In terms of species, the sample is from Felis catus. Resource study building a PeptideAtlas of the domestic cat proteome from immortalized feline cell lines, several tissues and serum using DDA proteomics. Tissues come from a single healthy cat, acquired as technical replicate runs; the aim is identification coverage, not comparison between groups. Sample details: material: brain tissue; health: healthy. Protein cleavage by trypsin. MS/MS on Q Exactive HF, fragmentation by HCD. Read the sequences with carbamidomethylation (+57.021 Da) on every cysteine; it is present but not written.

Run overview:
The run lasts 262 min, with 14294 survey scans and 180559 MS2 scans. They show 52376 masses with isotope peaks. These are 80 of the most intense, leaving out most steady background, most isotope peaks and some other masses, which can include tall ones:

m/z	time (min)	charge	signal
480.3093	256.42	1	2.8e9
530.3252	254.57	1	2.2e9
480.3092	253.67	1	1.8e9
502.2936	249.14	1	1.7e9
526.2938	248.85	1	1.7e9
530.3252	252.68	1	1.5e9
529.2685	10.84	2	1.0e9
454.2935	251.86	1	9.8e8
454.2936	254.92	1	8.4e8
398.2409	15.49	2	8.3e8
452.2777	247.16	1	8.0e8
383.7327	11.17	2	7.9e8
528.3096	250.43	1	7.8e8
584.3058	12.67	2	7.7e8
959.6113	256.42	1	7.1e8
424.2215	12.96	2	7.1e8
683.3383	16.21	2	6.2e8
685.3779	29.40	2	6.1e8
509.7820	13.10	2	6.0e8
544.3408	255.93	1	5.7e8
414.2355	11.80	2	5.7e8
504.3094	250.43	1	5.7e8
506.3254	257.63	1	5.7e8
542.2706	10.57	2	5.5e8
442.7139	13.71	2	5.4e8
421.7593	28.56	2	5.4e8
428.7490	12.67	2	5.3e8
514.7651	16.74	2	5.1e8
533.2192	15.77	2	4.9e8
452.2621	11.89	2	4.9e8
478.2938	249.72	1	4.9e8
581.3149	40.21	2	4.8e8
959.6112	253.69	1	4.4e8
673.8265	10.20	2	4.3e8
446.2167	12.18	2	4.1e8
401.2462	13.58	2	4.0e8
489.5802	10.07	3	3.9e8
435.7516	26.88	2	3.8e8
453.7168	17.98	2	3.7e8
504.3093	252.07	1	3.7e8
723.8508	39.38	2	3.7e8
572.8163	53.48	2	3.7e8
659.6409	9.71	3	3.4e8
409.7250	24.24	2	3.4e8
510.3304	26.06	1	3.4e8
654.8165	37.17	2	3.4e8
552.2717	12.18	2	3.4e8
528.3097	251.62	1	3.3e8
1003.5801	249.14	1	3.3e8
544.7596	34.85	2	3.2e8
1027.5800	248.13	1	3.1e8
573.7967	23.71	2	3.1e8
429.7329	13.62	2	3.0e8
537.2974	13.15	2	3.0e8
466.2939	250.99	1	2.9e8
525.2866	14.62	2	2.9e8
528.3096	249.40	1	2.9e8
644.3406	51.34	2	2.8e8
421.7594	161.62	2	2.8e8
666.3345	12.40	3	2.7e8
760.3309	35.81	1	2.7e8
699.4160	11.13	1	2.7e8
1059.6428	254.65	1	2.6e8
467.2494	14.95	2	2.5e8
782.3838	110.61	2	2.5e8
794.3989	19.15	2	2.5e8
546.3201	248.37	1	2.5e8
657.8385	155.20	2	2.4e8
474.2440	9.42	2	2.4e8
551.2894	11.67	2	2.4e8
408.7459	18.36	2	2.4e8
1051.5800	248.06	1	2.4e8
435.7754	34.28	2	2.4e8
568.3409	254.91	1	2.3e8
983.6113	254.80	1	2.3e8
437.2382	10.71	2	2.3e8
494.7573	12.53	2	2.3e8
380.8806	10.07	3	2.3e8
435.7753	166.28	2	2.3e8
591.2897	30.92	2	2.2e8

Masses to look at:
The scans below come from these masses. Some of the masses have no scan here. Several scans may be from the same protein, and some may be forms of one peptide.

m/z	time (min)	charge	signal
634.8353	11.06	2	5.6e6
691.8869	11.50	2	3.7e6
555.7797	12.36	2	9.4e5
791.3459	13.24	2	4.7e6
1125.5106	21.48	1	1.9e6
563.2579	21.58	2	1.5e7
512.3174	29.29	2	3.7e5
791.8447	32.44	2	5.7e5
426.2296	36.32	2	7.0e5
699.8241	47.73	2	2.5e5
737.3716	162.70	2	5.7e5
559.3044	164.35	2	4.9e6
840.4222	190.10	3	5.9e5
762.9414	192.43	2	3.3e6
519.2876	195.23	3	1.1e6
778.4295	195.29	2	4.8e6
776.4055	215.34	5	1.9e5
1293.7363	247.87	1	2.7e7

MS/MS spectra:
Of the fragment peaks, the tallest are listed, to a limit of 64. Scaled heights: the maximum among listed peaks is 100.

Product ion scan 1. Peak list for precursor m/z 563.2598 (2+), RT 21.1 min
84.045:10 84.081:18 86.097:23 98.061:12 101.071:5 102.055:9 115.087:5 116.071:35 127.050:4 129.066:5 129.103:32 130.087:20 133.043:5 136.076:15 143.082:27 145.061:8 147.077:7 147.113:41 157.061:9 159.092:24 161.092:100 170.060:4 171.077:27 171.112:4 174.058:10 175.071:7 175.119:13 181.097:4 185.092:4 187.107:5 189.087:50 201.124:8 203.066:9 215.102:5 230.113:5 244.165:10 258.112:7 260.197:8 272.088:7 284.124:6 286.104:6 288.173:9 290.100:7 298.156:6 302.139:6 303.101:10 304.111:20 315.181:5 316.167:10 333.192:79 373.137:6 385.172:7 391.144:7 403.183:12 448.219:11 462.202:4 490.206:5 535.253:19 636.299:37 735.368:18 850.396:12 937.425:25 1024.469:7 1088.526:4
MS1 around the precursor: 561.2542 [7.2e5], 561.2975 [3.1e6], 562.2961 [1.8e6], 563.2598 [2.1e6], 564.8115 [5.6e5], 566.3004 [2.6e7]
Putative peptide: TSSDVTSDWK 0.99
Source protein: NADH-ubiquinone oxidoreductase 75 kDa subunit, mitochondrial (NDUFS1, A0ABI7ZB33)
Fragment assignments: 147.113 (y1+ +K) | 333.192 (y2+ +W) | 448.219 (y3+ +D) | 535.253 (y4+ +S) | 636.299 (y5+ +T) | 735.368 (y6+ +V) | 850.396 (y7+ +D) | 937.425 (y8+ +S) | 189.087 (b2+ +TS) | 391.144 (b4+ +SD) | 129.103 (y1-H2O+) | 130.087 (y1-NH3+) | 315.181 (y2-H2O+) | 316.167 (y2-NH3+) | 171.077 (b2-H2O+) | 373.137 (b4-H2O+) | 161.092 (a2+) | 147.077 (int. SS-CO) | 157.061 (int. SS-H2O) | 175.071 (int. SS) | 187.107 (int. DV-CO) | 201.124 (int. VT) | 203.066 (int. SD) | 215.102 (int. DV) | 272.088 (int. SSD-H2O) | 290.100 (int. SSD) | 403.183 (int. SDVT) | 84.081 (imm(K-NH3)) | 159.092 (imm(W))

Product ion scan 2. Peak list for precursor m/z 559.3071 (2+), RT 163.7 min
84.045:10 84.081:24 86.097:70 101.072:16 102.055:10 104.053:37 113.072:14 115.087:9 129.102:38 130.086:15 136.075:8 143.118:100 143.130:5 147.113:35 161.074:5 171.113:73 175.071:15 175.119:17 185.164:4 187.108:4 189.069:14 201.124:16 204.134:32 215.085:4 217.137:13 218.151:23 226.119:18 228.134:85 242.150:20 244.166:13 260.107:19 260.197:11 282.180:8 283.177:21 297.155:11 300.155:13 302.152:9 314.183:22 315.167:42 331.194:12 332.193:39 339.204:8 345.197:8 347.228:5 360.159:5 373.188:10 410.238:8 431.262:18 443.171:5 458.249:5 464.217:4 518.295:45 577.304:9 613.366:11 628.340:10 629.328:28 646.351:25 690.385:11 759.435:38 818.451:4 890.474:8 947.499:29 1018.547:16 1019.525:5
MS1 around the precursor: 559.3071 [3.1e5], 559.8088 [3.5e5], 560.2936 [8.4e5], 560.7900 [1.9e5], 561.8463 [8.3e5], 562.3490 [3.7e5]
Putative peptide: VAGMLQSVQGK 0.99
Source protein: NADH-ubiquinone oxidoreductase 75 kDa subunit, mitochondrial (NDUFS1, A0ABI7ZB33)
Fragment assignments: 147.113 (y1+ +K) | 204.134 (y2+ +G) | 332.193 (y3+ +Q) | 431.262 (y4+ +V) | 518.295 (y5+ +S) | 646.351 (y6+ +Q) | 759.435 (y7+ +L) | 890.474 (y8+ +M) | 947.499 (y9+ +G) | 1018.547 (y10+ +A) | 171.113 (b2+ +VA) | 228.134 (b3+ +G) | 129.102 (y1-H2O+) | 130.086 (y1-NH3+) | 187.108 (y2-NH3+) | 314.183 (y3-H2O+) | 315.167 (y3-NH3+) | 628.340 (y6-H2O+) | 629.328 (y6-NH3+) | 143.118 (a2+) | 161.074 (int. GM-CO) | 189.069 (int. GM) | 242.150 (int. LQ) | 260.107 (int. AGM) | 302.152 (int. GML) | 373.188 (int. MLQ) | 84.045 (imm(Q-NH3)) | 84.081 (imm(K-NH3)) | 86.097 (imm(L/I)) | 101.072 (imm(Q)) | 104.053 (imm(M))

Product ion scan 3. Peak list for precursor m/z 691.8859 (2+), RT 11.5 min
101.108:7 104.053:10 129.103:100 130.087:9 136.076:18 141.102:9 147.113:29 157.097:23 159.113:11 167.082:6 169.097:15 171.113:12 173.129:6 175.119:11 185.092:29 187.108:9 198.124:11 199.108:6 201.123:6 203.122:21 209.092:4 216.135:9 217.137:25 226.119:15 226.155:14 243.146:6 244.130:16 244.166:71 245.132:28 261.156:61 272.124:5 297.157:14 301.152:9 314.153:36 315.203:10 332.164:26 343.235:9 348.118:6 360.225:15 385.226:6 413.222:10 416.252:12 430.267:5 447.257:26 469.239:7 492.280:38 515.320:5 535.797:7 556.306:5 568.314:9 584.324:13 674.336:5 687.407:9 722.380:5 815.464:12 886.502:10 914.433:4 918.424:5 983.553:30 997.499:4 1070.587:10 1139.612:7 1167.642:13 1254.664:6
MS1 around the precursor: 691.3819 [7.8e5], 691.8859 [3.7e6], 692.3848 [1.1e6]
Putative peptide: KSPSPAQTAVTAPK 0.99
Source protein: Eukaryotic translation initiation factor 4 gamma 3 (EIF4G3, A0ABI8ALN3)
Fragment assignments: 147.113 (y1+ +K) | 244.166 (y2+ +P) | 315.203 (y3+ +A) | 416.252 (y4+ +T) | 515.320 (y5+ +V) | 687.407 (y7+ +TA) | 815.464 (y8+ +Q) | 886.502 (y9+ +A) | 983.553 (y10+ +P) | 492.280 (y10++) | 1070.587 (y11+ +S) | 535.797 (y11++) | 1167.642 (y12+ +P) | 584.324 (y12++) | 1254.664 (y13+ +S) | 216.135 (b2+ +KS) | 568.314 (b6+) | 1139.612 (b12+) | 129.103 (y1-H2O+) | 130.087 (y1-NH3+) | 226.155 (y2-H2O+) | 198.124 (b2-H2O+) | 199.108 (b2-NH3+) | 101.108 (a1+) | 272.124 (int. SPS) | 297.157 (int. PAQ) | 301.152 (int. AQT) | 469.239 (int. PAQTA)

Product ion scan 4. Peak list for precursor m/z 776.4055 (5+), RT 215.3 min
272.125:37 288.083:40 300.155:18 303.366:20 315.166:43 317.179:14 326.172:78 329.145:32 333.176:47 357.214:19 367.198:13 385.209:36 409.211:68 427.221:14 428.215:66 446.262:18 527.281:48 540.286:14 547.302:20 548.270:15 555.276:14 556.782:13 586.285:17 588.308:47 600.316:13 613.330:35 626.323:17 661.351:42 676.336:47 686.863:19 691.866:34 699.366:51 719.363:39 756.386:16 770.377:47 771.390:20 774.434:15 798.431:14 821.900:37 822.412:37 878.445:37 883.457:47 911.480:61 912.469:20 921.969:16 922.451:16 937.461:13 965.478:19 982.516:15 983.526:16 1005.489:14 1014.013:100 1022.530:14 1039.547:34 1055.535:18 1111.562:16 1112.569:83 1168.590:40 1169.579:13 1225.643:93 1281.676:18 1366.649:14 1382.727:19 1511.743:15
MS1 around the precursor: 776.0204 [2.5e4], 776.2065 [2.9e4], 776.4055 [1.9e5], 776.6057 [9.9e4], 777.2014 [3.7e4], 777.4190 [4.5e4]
Putative peptide: VAEQVGIDKGDIPDLTQAPSSLMETLEQHLNTLEGK at M+1 0.95
Source protein: ENTH domain-containing protein (SNAP91, A0ABI7X603)
Fragment assignments: 333.176 (y3+ +EGK) | 446.262 (y4+ +L) | 547.302 (y5+ +T) | 661.351 (y6+ +N) | 774.434 (y7+ +L) | 911.480 (y8+ +H) | 1039.547 (y9+ +Q) | 1168.590 (y10+ +E) | 1281.676 (y11+ +L) | 1382.727 (y12+ +T) | 691.866 (y12++) | 1511.743 (y13+ +E) | 756.386 (y13++) | 821.900 (y14++ +M) | 548.270 (y14+++) | 878.445 (y15++ +L) | 921.969 (y16++ +S) | 965.478 (y17++ +S) | 1014.013 (y18++ +P) | 676.336 (y18+++) | 1022.530 (y28+++) | 300.155 (b3+ +VAE) | 428.215 (b4+ +Q) | 527.281 (b5+ +V) | 1112.569 (b11+) | 556.782 (b11++) | 1225.643 (b12+ +I) | 613.330 (b12++) | 719.363 (b14++ +PD) | 315.166 (y3-H2O+) | 1005.489 (y18-NH3++) | 272.125 (int. PSS) | 326.172 (int. DIP) | 329.145 (int. AEQ) | 357.214 (int. IDK) | 385.209 (int. VGID) | 555.276 (int. PDLTQ)

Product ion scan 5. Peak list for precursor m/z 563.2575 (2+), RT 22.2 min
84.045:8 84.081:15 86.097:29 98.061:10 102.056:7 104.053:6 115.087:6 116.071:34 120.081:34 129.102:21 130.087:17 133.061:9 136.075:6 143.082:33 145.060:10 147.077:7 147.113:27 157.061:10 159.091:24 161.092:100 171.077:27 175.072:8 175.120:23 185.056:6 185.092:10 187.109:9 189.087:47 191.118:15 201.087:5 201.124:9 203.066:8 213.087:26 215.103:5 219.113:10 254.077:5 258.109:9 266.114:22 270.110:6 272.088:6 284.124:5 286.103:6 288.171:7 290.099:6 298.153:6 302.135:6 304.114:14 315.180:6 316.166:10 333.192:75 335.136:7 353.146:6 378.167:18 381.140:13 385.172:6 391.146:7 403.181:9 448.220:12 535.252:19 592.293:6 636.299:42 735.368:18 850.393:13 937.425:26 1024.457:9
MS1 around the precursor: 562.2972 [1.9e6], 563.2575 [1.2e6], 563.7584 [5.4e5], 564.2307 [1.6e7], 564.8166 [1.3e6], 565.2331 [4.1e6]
Same precursor as scan 1. Recurring here: that scan's y1+, y2+, y3+, y4+, y5+, y6+, y7+ and y8+.
Putative peptide: TSSDVTSDWK 0.99
Source protein: NADH-ubiquinone oxidoreductase 75 kDa subunit, mitochondrial (NDUFS1, A0ABI7ZB33)
Fragment assignments: 147.113 (y1+ +K) | 333.192 (y2+ +W) | 448.220 (y3+ +D) | 535.252 (y4+ +S) | 636.299 (y5+ +T) | 735.368 (y6+ +V) | 850.393 (y7+ +D) | 937.425 (y8+ +S) | 1024.457 (y9+ +S) | 189.087 (b2+ +TS) | 391.146 (b4+ +SD) | 129.102 (y1-H2O+) | 130.087 (y1-NH3+) | 315.180 (y2-H2O+) | 316.166 (y2-NH3+) | 171.077 (b2-H2O+) | 258.109 (b3-H2O+) | 161.092 (a2+) | 147.077 (int. SS-CO) | 157.061 (int. SS-H2O) | 175.072 (int. SS) | 185.056 (int. SD-H2O) | 187.109 (int. DV-CO) | 201.124 (int. VT) | 203.066 (int. SD) | 215.103 (int. DV) | 272.088 (int. SSD-H2O) | 284.124 (int. SDV-H2O) | 286.103 (int. TSD-H2O) | 290.099 (int. SSD) | 302.135 (int. SDV) | 304.114 (int. TSD) | 403.181 (int. SDVT) | 84.081 (imm(K-NH3)) | 159.091 (imm(W))

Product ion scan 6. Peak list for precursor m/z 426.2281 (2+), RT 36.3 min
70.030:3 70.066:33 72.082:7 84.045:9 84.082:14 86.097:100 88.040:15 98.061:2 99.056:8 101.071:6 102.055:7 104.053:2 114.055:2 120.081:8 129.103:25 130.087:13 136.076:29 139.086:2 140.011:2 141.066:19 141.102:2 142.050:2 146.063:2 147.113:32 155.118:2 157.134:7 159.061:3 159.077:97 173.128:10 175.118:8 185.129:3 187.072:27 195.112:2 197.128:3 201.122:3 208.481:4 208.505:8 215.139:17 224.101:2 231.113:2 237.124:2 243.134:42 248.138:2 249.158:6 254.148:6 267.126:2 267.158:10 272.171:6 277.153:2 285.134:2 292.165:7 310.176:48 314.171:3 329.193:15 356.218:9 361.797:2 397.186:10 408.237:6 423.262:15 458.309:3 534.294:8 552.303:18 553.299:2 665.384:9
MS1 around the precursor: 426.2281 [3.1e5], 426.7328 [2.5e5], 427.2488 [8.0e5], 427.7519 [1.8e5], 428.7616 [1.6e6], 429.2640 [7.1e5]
Putative peptide: DALEIYK 0.99
Source protein: ENTH domain-containing protein (SNAP91, A0ABI7X603)
Fragment assignments: 147.113 (y1+ +K) | 310.176 (y2+ +Y) | 423.262 (y3+ +I) | 552.303 (y4+ +E) | 665.384 (y5+ +L) | 187.072 (b2+ +DA) | 129.103 (y1-H2O+) | 130.087 (y1-NH3+) | 292.165 (y2-H2O+) | 534.294 (y4-H2O+) | 88.040 (a1+) | 159.077 (a2+) | 157.134 (int. AL-CO) | 185.129 (int. AL) | 215.139 (int. LE-CO) | 243.134 (int. LE) | 249.158 (int. IY-CO) | 277.153 (int. IY) | 314.171 (int. ALE) | 356.218 (int. LEI) | 84.045 (imm(E-H2O)) | 84.082 (imm(K-NH3)) | 86.097 (imm(L/I)) | 102.055 (imm(E)) | 136.076 (imm(Y))

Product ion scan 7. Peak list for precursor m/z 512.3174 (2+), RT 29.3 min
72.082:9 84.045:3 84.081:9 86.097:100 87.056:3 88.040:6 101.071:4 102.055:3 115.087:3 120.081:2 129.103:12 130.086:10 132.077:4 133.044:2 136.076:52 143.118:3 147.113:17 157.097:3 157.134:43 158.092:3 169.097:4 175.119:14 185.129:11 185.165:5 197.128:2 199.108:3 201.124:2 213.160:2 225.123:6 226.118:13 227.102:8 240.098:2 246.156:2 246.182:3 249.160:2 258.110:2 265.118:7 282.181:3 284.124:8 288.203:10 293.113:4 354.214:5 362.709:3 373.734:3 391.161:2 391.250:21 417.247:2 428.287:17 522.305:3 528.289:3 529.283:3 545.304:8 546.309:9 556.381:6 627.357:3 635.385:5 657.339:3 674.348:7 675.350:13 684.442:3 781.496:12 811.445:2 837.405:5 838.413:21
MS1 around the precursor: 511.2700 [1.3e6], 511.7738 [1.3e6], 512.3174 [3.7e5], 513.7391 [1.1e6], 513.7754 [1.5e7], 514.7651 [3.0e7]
Putative peptide: [+42.0106]-SLPQKPALK 0.99
Source protein: Eukaryotic translation initiation factor 4 gamma 3 (EIF4G3, A0ABI8ALN3)
Fragment assignments: 147.113 (y1+ +K) | 428.287 (y4+ +PAL) | 556.381 (y5+ +K) | 684.442 (y6+ +Q) | 781.496 (y7+ +P) | 391.250 (y7++) | 129.103 (y1-H2O+) | 130.086 (y1-NH3+) | 225.123 (b2-H2O+) | 102.055 (a1+) | 282.181 (int. PAL) | 354.214 (int. PQK) | 522.305 (int. PQKPA) | 635.385 (int. PQKPAL) | 84.045 (imm(Q-NH3)) | 84.081 (imm(K-NH3)) | 86.097 (imm(L/I)) | 101.071 (imm(Q))
Likely also present: ALYEQEIR (2+), giving 175.119 (y1+) | 185.129 (b2+) | 288.203 (y2+) | 417.247 (y3+) | 545.304 (y4+) | 674.348 (y5+) | 837.405 (y6+)

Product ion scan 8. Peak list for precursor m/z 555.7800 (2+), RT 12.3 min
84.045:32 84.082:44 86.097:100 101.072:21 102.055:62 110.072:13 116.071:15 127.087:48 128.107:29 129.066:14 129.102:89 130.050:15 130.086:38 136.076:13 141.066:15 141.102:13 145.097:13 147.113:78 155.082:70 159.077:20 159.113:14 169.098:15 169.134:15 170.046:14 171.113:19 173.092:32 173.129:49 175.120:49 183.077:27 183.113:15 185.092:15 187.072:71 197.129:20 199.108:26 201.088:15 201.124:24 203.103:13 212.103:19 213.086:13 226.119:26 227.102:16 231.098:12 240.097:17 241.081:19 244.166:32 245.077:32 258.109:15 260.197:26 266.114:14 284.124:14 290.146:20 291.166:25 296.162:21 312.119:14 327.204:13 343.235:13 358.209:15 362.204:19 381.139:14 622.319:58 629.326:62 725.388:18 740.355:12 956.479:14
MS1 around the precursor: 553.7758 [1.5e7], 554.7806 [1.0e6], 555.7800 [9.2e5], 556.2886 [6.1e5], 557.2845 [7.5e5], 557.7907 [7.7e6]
Putative peptide: GPAQQPLEDR 0.99
Source protein: Eukaryotic translation initiation factor 4 gamma 3 (EIF4G3, A0ABI8ALN3)
Fragment assignments: 175.120 (y1+ +R) | 290.146 (y2+ +D) | 629.326 (y5+ +PLE) | 956.479 (y8+ +AQQ) | 155.082 (b2+ +GP) | 226.119 (b3+ +A) | 740.355 (y6-NH3+) | 127.087 (a2+) | 84.045 (imm(E-H2O)) | 86.097 (imm(L/I)) | 101.072 (imm(Q)) | 102.055 (imm(E))

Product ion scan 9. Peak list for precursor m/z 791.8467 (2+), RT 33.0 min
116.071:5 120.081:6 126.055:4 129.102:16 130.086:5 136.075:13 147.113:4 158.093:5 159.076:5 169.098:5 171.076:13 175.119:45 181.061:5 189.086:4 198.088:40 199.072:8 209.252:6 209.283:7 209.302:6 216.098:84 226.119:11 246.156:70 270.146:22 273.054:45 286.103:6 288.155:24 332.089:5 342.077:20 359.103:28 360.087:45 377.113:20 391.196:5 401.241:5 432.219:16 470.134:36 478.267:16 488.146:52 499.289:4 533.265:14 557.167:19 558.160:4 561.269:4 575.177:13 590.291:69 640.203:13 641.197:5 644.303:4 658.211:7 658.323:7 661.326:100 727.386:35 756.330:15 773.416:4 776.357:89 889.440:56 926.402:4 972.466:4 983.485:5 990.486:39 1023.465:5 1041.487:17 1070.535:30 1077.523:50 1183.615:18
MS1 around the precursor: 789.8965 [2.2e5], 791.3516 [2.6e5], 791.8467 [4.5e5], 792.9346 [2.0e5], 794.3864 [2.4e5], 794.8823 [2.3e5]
Putative peptide: CESQSTLDAGTGEAR at M+1 0.95
Source protein: Pentraxin (PTX) domain-containing protein (NPTX1, A0ABI7ZR27)
Fragment assignments: 175.119 (y1+ +R) | 246.156 (y2+ +A) | 432.219 (y4+ +GE) | 533.265 (y5+ +T) | 590.291 (y6+ +G) | 661.326 (y7+ +A) | 776.357 (y8+ +D) | 889.440 (y9+ +L) | 990.486 (y10+ +T) | 1077.523 (y11+ +S) | 377.113 (b3+ +CES) | 158.093 (y1-NH3+) | 644.303 (y7-NH3+) | 972.466 (y10-H2O+) | 359.103 (b3-H2O+) | 488.146 (b4-NH3+) | 575.177 (b5-NH3+) | 159.076 (int. GT) | 171.076 (int. ST-H2O) | 189.086 (int. ST) | 198.088 (int. SQ-H2O) | 216.098 (int. SQ)

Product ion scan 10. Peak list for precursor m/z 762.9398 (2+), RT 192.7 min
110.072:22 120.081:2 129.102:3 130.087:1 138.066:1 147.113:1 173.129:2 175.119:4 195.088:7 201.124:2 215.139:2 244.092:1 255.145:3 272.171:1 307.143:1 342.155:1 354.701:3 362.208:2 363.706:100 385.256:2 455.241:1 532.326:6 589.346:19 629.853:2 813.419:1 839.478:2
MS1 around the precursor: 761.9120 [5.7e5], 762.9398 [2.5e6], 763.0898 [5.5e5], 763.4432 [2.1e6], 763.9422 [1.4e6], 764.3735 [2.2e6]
Putative peptide: unassigned

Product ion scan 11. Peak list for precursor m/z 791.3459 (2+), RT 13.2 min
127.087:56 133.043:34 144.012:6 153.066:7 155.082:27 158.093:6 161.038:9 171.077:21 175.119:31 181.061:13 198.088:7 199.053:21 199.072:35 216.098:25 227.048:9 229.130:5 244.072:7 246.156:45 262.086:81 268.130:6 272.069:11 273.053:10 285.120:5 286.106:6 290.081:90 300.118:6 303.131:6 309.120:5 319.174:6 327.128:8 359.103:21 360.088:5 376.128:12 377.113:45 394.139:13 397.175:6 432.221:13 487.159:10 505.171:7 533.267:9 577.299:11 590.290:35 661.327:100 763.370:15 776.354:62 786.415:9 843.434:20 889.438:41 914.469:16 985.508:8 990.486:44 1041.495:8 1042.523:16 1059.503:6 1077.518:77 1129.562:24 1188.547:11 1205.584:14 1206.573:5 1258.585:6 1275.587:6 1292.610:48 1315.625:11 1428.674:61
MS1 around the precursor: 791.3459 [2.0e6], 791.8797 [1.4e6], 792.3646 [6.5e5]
Putative peptide: CESQSTLDAGTGEAR 0.99
Source protein: Pentraxin (PTX) domain-containing protein (NPTX1, A0ABI7ZR27)
Fragment assignments: 175.119 (y1+ +R) | 246.156 (y2+ +A) | 432.221 (y4+ +GE) | 533.267 (y5+ +T) | 590.290 (y6+ +G) | 661.327 (y7+ +A) | 776.354 (y8+ +D) | 889.438 (y9+ +L) | 990.486 (y10+ +T) | 1077.518 (y11+ +S) | 1205.584 (y12+ +Q) | 1292.610 (y13+ +S) | 290.081 (b2+ +CE) | 377.113 (b3+ +S) | 505.171 (b4+ +Q) | 158.093 (y1-NH3+) | 229.130 (y2-NH3+) | 1059.503 (y11-H2O+) | 1188.547 (y12-NH3+) | 1275.587 (y13-NH3+) | 272.069 (b2-H2O+) | 359.103 (b3-H2O+) | 487.159 (b4-H2O+) | 133.043 (a1+) | 262.086 (a2+) | 198.088 (int. SQ-H2O) | 216.098 (int. SQ) | 285.120 (int. SQS-H2O) | 303.131 (int. SQS)

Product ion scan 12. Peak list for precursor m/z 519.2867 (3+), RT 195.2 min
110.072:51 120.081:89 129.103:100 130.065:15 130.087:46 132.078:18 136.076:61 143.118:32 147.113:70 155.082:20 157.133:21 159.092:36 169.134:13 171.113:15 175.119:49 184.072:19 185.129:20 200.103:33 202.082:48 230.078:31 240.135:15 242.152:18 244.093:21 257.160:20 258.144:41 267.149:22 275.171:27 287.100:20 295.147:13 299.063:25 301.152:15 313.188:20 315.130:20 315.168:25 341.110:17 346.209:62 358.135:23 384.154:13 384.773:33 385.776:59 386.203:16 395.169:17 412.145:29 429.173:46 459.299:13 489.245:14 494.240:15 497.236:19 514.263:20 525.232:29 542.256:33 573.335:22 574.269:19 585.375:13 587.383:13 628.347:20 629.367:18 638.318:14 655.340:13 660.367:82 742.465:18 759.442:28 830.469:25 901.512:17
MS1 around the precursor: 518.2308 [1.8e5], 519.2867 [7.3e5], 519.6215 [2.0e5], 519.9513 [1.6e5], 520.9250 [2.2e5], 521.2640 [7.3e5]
Putative peptide: NDGAAILAAVSNIAQK 0.99
Source protein: NADH-ubiquinone oxidoreductase 75 kDa subunit, mitochondrial (NDUFS1, A0ABI7ZB33)
Fragment assignments: 147.113 (y1+ +K) | 275.171 (y2+ +Q) | 346.209 (y3+ +A) | 573.335 (y5+ +NI) | 660.367 (y6+ +S) | 759.442 (y7+ +V) | 830.469 (y8+ +A) | 901.512 (y9+ +A) | 230.078 (b2+ +ND) | 287.100 (b3+ +G) | 358.135 (b4+ +A) | 429.173 (b5+ +A) | 542.256 (b6+ +I) | 655.340 (b7+ +L) | 129.103 (y1-H2O+) | 130.087 (y1-NH3+) | 257.160 (y2-H2O+) | 258.144 (y2-NH3+) | 341.110 (b4-NH3+) | 412.145 (b5-NH3+) | 525.232 (b6-NH3+) | 638.318 (b7-NH3+) | 202.082 (a2+) | 514.263 (a6+) | 200.103 (int. GAA) | 242.152 (int. AAV) | 244.093 (int. DGA) | 301.152 (int. VSN) | 313.188 (int. IAQ) | 315.130 (int. DGAA) | 315.168 (int. SNI) | 386.203 (int. SNIA)

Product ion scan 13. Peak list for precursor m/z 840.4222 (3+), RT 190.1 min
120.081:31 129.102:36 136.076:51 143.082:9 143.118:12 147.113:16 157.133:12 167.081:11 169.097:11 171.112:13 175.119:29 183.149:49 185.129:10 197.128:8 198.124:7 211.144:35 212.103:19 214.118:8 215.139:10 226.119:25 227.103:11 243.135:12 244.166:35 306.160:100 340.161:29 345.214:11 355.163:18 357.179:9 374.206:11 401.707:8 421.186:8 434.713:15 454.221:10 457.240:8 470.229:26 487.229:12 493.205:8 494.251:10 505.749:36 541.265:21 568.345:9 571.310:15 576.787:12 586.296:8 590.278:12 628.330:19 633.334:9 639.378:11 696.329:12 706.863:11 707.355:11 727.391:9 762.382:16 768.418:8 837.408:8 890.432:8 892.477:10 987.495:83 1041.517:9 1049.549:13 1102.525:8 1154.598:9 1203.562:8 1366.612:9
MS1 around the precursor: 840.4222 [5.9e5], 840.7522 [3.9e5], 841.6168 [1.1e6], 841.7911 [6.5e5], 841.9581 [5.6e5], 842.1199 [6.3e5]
Putative peptide: GPQEAAATAAAAAAAAALDAQVGPETPK 0.90
Source protein: APC membrane recruitment protein 2 (AMER2, A0ABI7Z6N0)
Fragment assignments: 147.113 (y1+ +K) | 244.166 (y2+ +P) | 345.214 (y3+ +T) | 571.310 (y5+ +PE) | 628.330 (y6+ +G) | 727.391 (y7+ +V) | 1041.517 (y10+ +DAQ) | 1154.598 (y11+ +L) | 129.102 (y1-H2O+) | 306.160 (y6-NH3++)
Likely also present: IENPNQFVPLYTDPQEVLDMR (3+), giving 175.119 (y1+) | 243.135 (b2+) | 357.179 (b3+) | 421.186 (y3+) | 696.329 (b6+) | 762.382 (y6+) | 987.495 (y8+) | 1102.525 (y9+) | 1203.562 (y10+)

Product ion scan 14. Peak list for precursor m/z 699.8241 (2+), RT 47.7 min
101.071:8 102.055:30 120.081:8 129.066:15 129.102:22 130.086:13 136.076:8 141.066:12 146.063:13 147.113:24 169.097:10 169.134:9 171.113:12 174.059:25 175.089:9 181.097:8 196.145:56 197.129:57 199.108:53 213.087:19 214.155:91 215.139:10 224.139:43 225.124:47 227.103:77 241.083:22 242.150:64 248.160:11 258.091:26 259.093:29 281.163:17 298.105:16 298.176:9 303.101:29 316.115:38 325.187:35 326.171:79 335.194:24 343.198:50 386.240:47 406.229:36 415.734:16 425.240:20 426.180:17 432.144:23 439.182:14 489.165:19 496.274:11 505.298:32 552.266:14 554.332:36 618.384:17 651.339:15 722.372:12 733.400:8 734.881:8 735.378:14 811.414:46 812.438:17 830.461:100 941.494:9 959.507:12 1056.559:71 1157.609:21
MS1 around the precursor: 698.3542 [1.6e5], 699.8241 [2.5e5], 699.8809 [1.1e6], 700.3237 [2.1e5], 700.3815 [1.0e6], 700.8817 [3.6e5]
Putative peptide: [+42.0106]-MEEGVPCPAPAAK 0.99
Source protein: RAB GTPase activating protein 1 like (RABGAP1L, A0ABI7WHK3)
Fragment assignments: 147.113 (y1+ +K) | 386.240 (y4+ +PAA) | 554.332 (y6+ +PA) | 811.414 (y8+ +PC) | 174.059 (b1+ +[+42.0106]-M) | 303.101 (b2+ +E) | 432.144 (b3+ +E) | 489.165 (b4+ +G) | 129.102 (y1-H2O+) | 130.086 (y1-NH3+) | 146.063 (a1+) | 102.055 (imm(E))
Likely also present: QLTPEPDIVASTK (2+), giving 242.150 (b2+) | 248.160 (y2+) | 335.194 (y3+) | 343.198 (b3+) | 406.229 (y4+) | 505.298 (y5+) | 618.384 (y6+) | 830.461 (y8+) | 959.507 (y9+) | 1056.559 (y10+) | 1157.609 (y11+)

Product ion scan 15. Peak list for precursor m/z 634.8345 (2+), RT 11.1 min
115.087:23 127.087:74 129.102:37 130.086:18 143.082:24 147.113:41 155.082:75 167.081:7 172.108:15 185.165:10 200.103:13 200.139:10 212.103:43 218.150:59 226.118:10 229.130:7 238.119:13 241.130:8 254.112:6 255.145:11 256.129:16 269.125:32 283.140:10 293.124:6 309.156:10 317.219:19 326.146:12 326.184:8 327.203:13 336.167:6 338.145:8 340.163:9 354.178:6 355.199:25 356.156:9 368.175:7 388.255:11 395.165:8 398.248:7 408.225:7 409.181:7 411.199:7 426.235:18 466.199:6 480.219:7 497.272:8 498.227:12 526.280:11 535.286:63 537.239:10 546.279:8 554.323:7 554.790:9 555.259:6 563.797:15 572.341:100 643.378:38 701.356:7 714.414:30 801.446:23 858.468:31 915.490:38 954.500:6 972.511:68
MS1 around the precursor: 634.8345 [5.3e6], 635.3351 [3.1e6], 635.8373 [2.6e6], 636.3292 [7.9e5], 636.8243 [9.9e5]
Putative peptide: AAGPGGGSAAPSAVAK 0.99
Source protein: APC membrane recruitment protein 2 (AMER2, A0ABI7Z6N0)
Fragment assignments: 147.113 (y1+ +K) | 218.150 (y2+ +A) | 317.219 (y3+ +V) | 388.255 (y4+ +A) | 572.341 (y6+ +PS) | 643.378 (y7+ +A) | 714.414 (y8+ +A) | 801.446 (y9+ +S) | 858.468 (y10+ +G) | 915.490 (y11+ +G) | 972.511 (y12+ +G) | 535.286 (y13++ +P) | 563.797 (y14++ +G) | 143.082 (b2+ +AA) | 200.103 (b3+ +G) | 354.178 (b5+ +PG) | 411.199 (b6+ +G) | 129.102 (y1-H2O+) | 130.086 (y1-NH3+) | 200.139 (y2-H2O+) | 954.500 (y12-H2O+) | 526.280 (y13-H2O++) | 554.790 (y14-H2O++) | 336.167 (b5-H2O+) | 537.239 (b8-H2O+) | 115.087 (a2+) | 172.108 (a3+) | 326.184 (a5+) | 127.087 (int. GP-CO) | 155.082 (int. GP) | 212.103 (int. GPG) | 226.118 (int. AGP) | 238.119 (int. APS-H2O) | 256.129 (int. APS) | 269.125 (int. GPGG) | 283.140 (int. AGPG) | 355.199 (int. PSAV) | 356.156 (int. PGGGS) | 426.235 (int. PSAVA)

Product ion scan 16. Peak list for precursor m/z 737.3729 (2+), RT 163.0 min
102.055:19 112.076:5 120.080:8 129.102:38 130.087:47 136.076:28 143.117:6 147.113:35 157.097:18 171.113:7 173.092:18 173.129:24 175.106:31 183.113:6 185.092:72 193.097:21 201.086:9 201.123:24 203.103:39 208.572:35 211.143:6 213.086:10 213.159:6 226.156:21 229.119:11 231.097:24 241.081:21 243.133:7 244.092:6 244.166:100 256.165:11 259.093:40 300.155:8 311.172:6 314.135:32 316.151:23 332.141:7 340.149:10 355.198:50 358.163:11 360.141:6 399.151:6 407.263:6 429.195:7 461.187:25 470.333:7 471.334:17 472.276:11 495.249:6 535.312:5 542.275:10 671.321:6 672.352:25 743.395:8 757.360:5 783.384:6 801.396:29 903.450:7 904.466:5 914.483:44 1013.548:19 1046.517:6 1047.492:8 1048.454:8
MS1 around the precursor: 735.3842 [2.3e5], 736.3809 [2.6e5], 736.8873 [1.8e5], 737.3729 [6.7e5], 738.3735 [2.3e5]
Putative peptide: TTEEVLEAEVEPK 0.99
Source protein: Eukaryotic translation initiation factor 4 gamma 3 (EIF4G3, A0ABI8ALN3)
Fragment assignments: 147.113 (y1+ +K) | 244.166 (y2+ +P) | 472.276 (y4+ +VE) | 672.352 (y6+ +AE) | 801.396 (y7+ +E) | 914.483 (y8+ +L) | 1013.548 (y9+ +V) | 203.103 (b2+ +TT) | 332.141 (b3+ +E) | 461.187 (b4+ +E) | 129.102 (y1-H2O+) | 130.087 (y1-NH3+) | 226.156 (y2-H2O+) | 355.198 (y3-H2O+) | 783.384 (y7-H2O+) | 185.092 (b2-H2O+) | 314.135 (b3-H2O+) | 175.106 (a2+) | 173.092 (int. EA-CO) | 201.086 (int. EA) | 201.123 (int. EV-CO) | 213.086 (int. TE-H2O) | 213.159 (int. VL) | 229.119 (int. EV) | 231.097 (int. TE) | 241.081 (int. EE-H2O) | 243.133 (int. LE) | 259.093 (int. EE) | 300.155 (int. AEV) | 340.149 (int. EEV-H2O) | 358.163 (int. EEV) | 360.141 (int. TEE) | 429.195 (int. EAEV) | 102.055 (imm(E))

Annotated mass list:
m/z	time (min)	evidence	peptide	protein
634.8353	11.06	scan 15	AAGPGGGSAAPSAVAK	AMER2
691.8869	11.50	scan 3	KSPSPAQTAVTAPK	EIF4G3
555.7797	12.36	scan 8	GPAQQPLEDR	EIF4G3
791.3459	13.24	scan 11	CESQSTLDAGTGEAR	NPTX1
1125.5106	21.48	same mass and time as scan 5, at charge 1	TSSDVTSDWK	NDUFS1
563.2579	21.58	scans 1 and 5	TSSDVTSDWK	NDUFS1
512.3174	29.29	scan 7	[+42.0106]-SLPQKPALK	EIF4G3
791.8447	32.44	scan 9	CESQSTLDAGTGEAR at M+1	NPTX1
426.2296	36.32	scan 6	DALEIYK	SNAP91
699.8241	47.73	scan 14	[+42.0106]-MEEGVPCPAPAAK	RABGAP1L
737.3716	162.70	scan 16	TTEEVLEAEVEPK	EIF4G3
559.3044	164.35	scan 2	VAGMLQSVQGK	NDUFS1
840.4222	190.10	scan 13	GPQEAAATAAAAAAAAALDAQVGPETPK	AMER2
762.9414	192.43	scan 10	no label	-
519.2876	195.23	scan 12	NDGAAILAAVSNIAQK	NDUFS1
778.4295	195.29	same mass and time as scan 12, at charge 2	NDGAAILAAVSNIAQK	NDUFS1
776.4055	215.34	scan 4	VAEQVGIDKGDIPDLTQAPSSLMETLEQHLNTLEGK at M+1	SNAP91
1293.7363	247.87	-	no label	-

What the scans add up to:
- Scans 1, 2, 5 and 12: 3 peptides of NADH-ubiquinone oxidoreductase 75 kDa subunit, mitochondrial (NDUFS1, A0ABI7ZB33). These scans cover residues 290-300, 448-463 and 466-475 of its 691 residues.
- Scans 3, 7, 8 and 16: 4 peptides of Eukaryotic translation initiation factor 4 gamma 3 (EIF4G3, A0ABI8ALN3). These scans cover residues 2-10, 75-84, 703-716 and 727-739 of its 1832 residues.
- Scans 4 and 6: 2 peptides of ENTH domain-containing protein (SNAP91, A0ABI7X603). These scans cover residues 232-238 and 253-288 of its 909 residues.
- Scans 13 and 15: 2 peptides of APC membrane recruitment protein 2 (AMER2, A0ABI7Z6N0). These scans cover residues 151-166 and 346-373 of its 530 residues.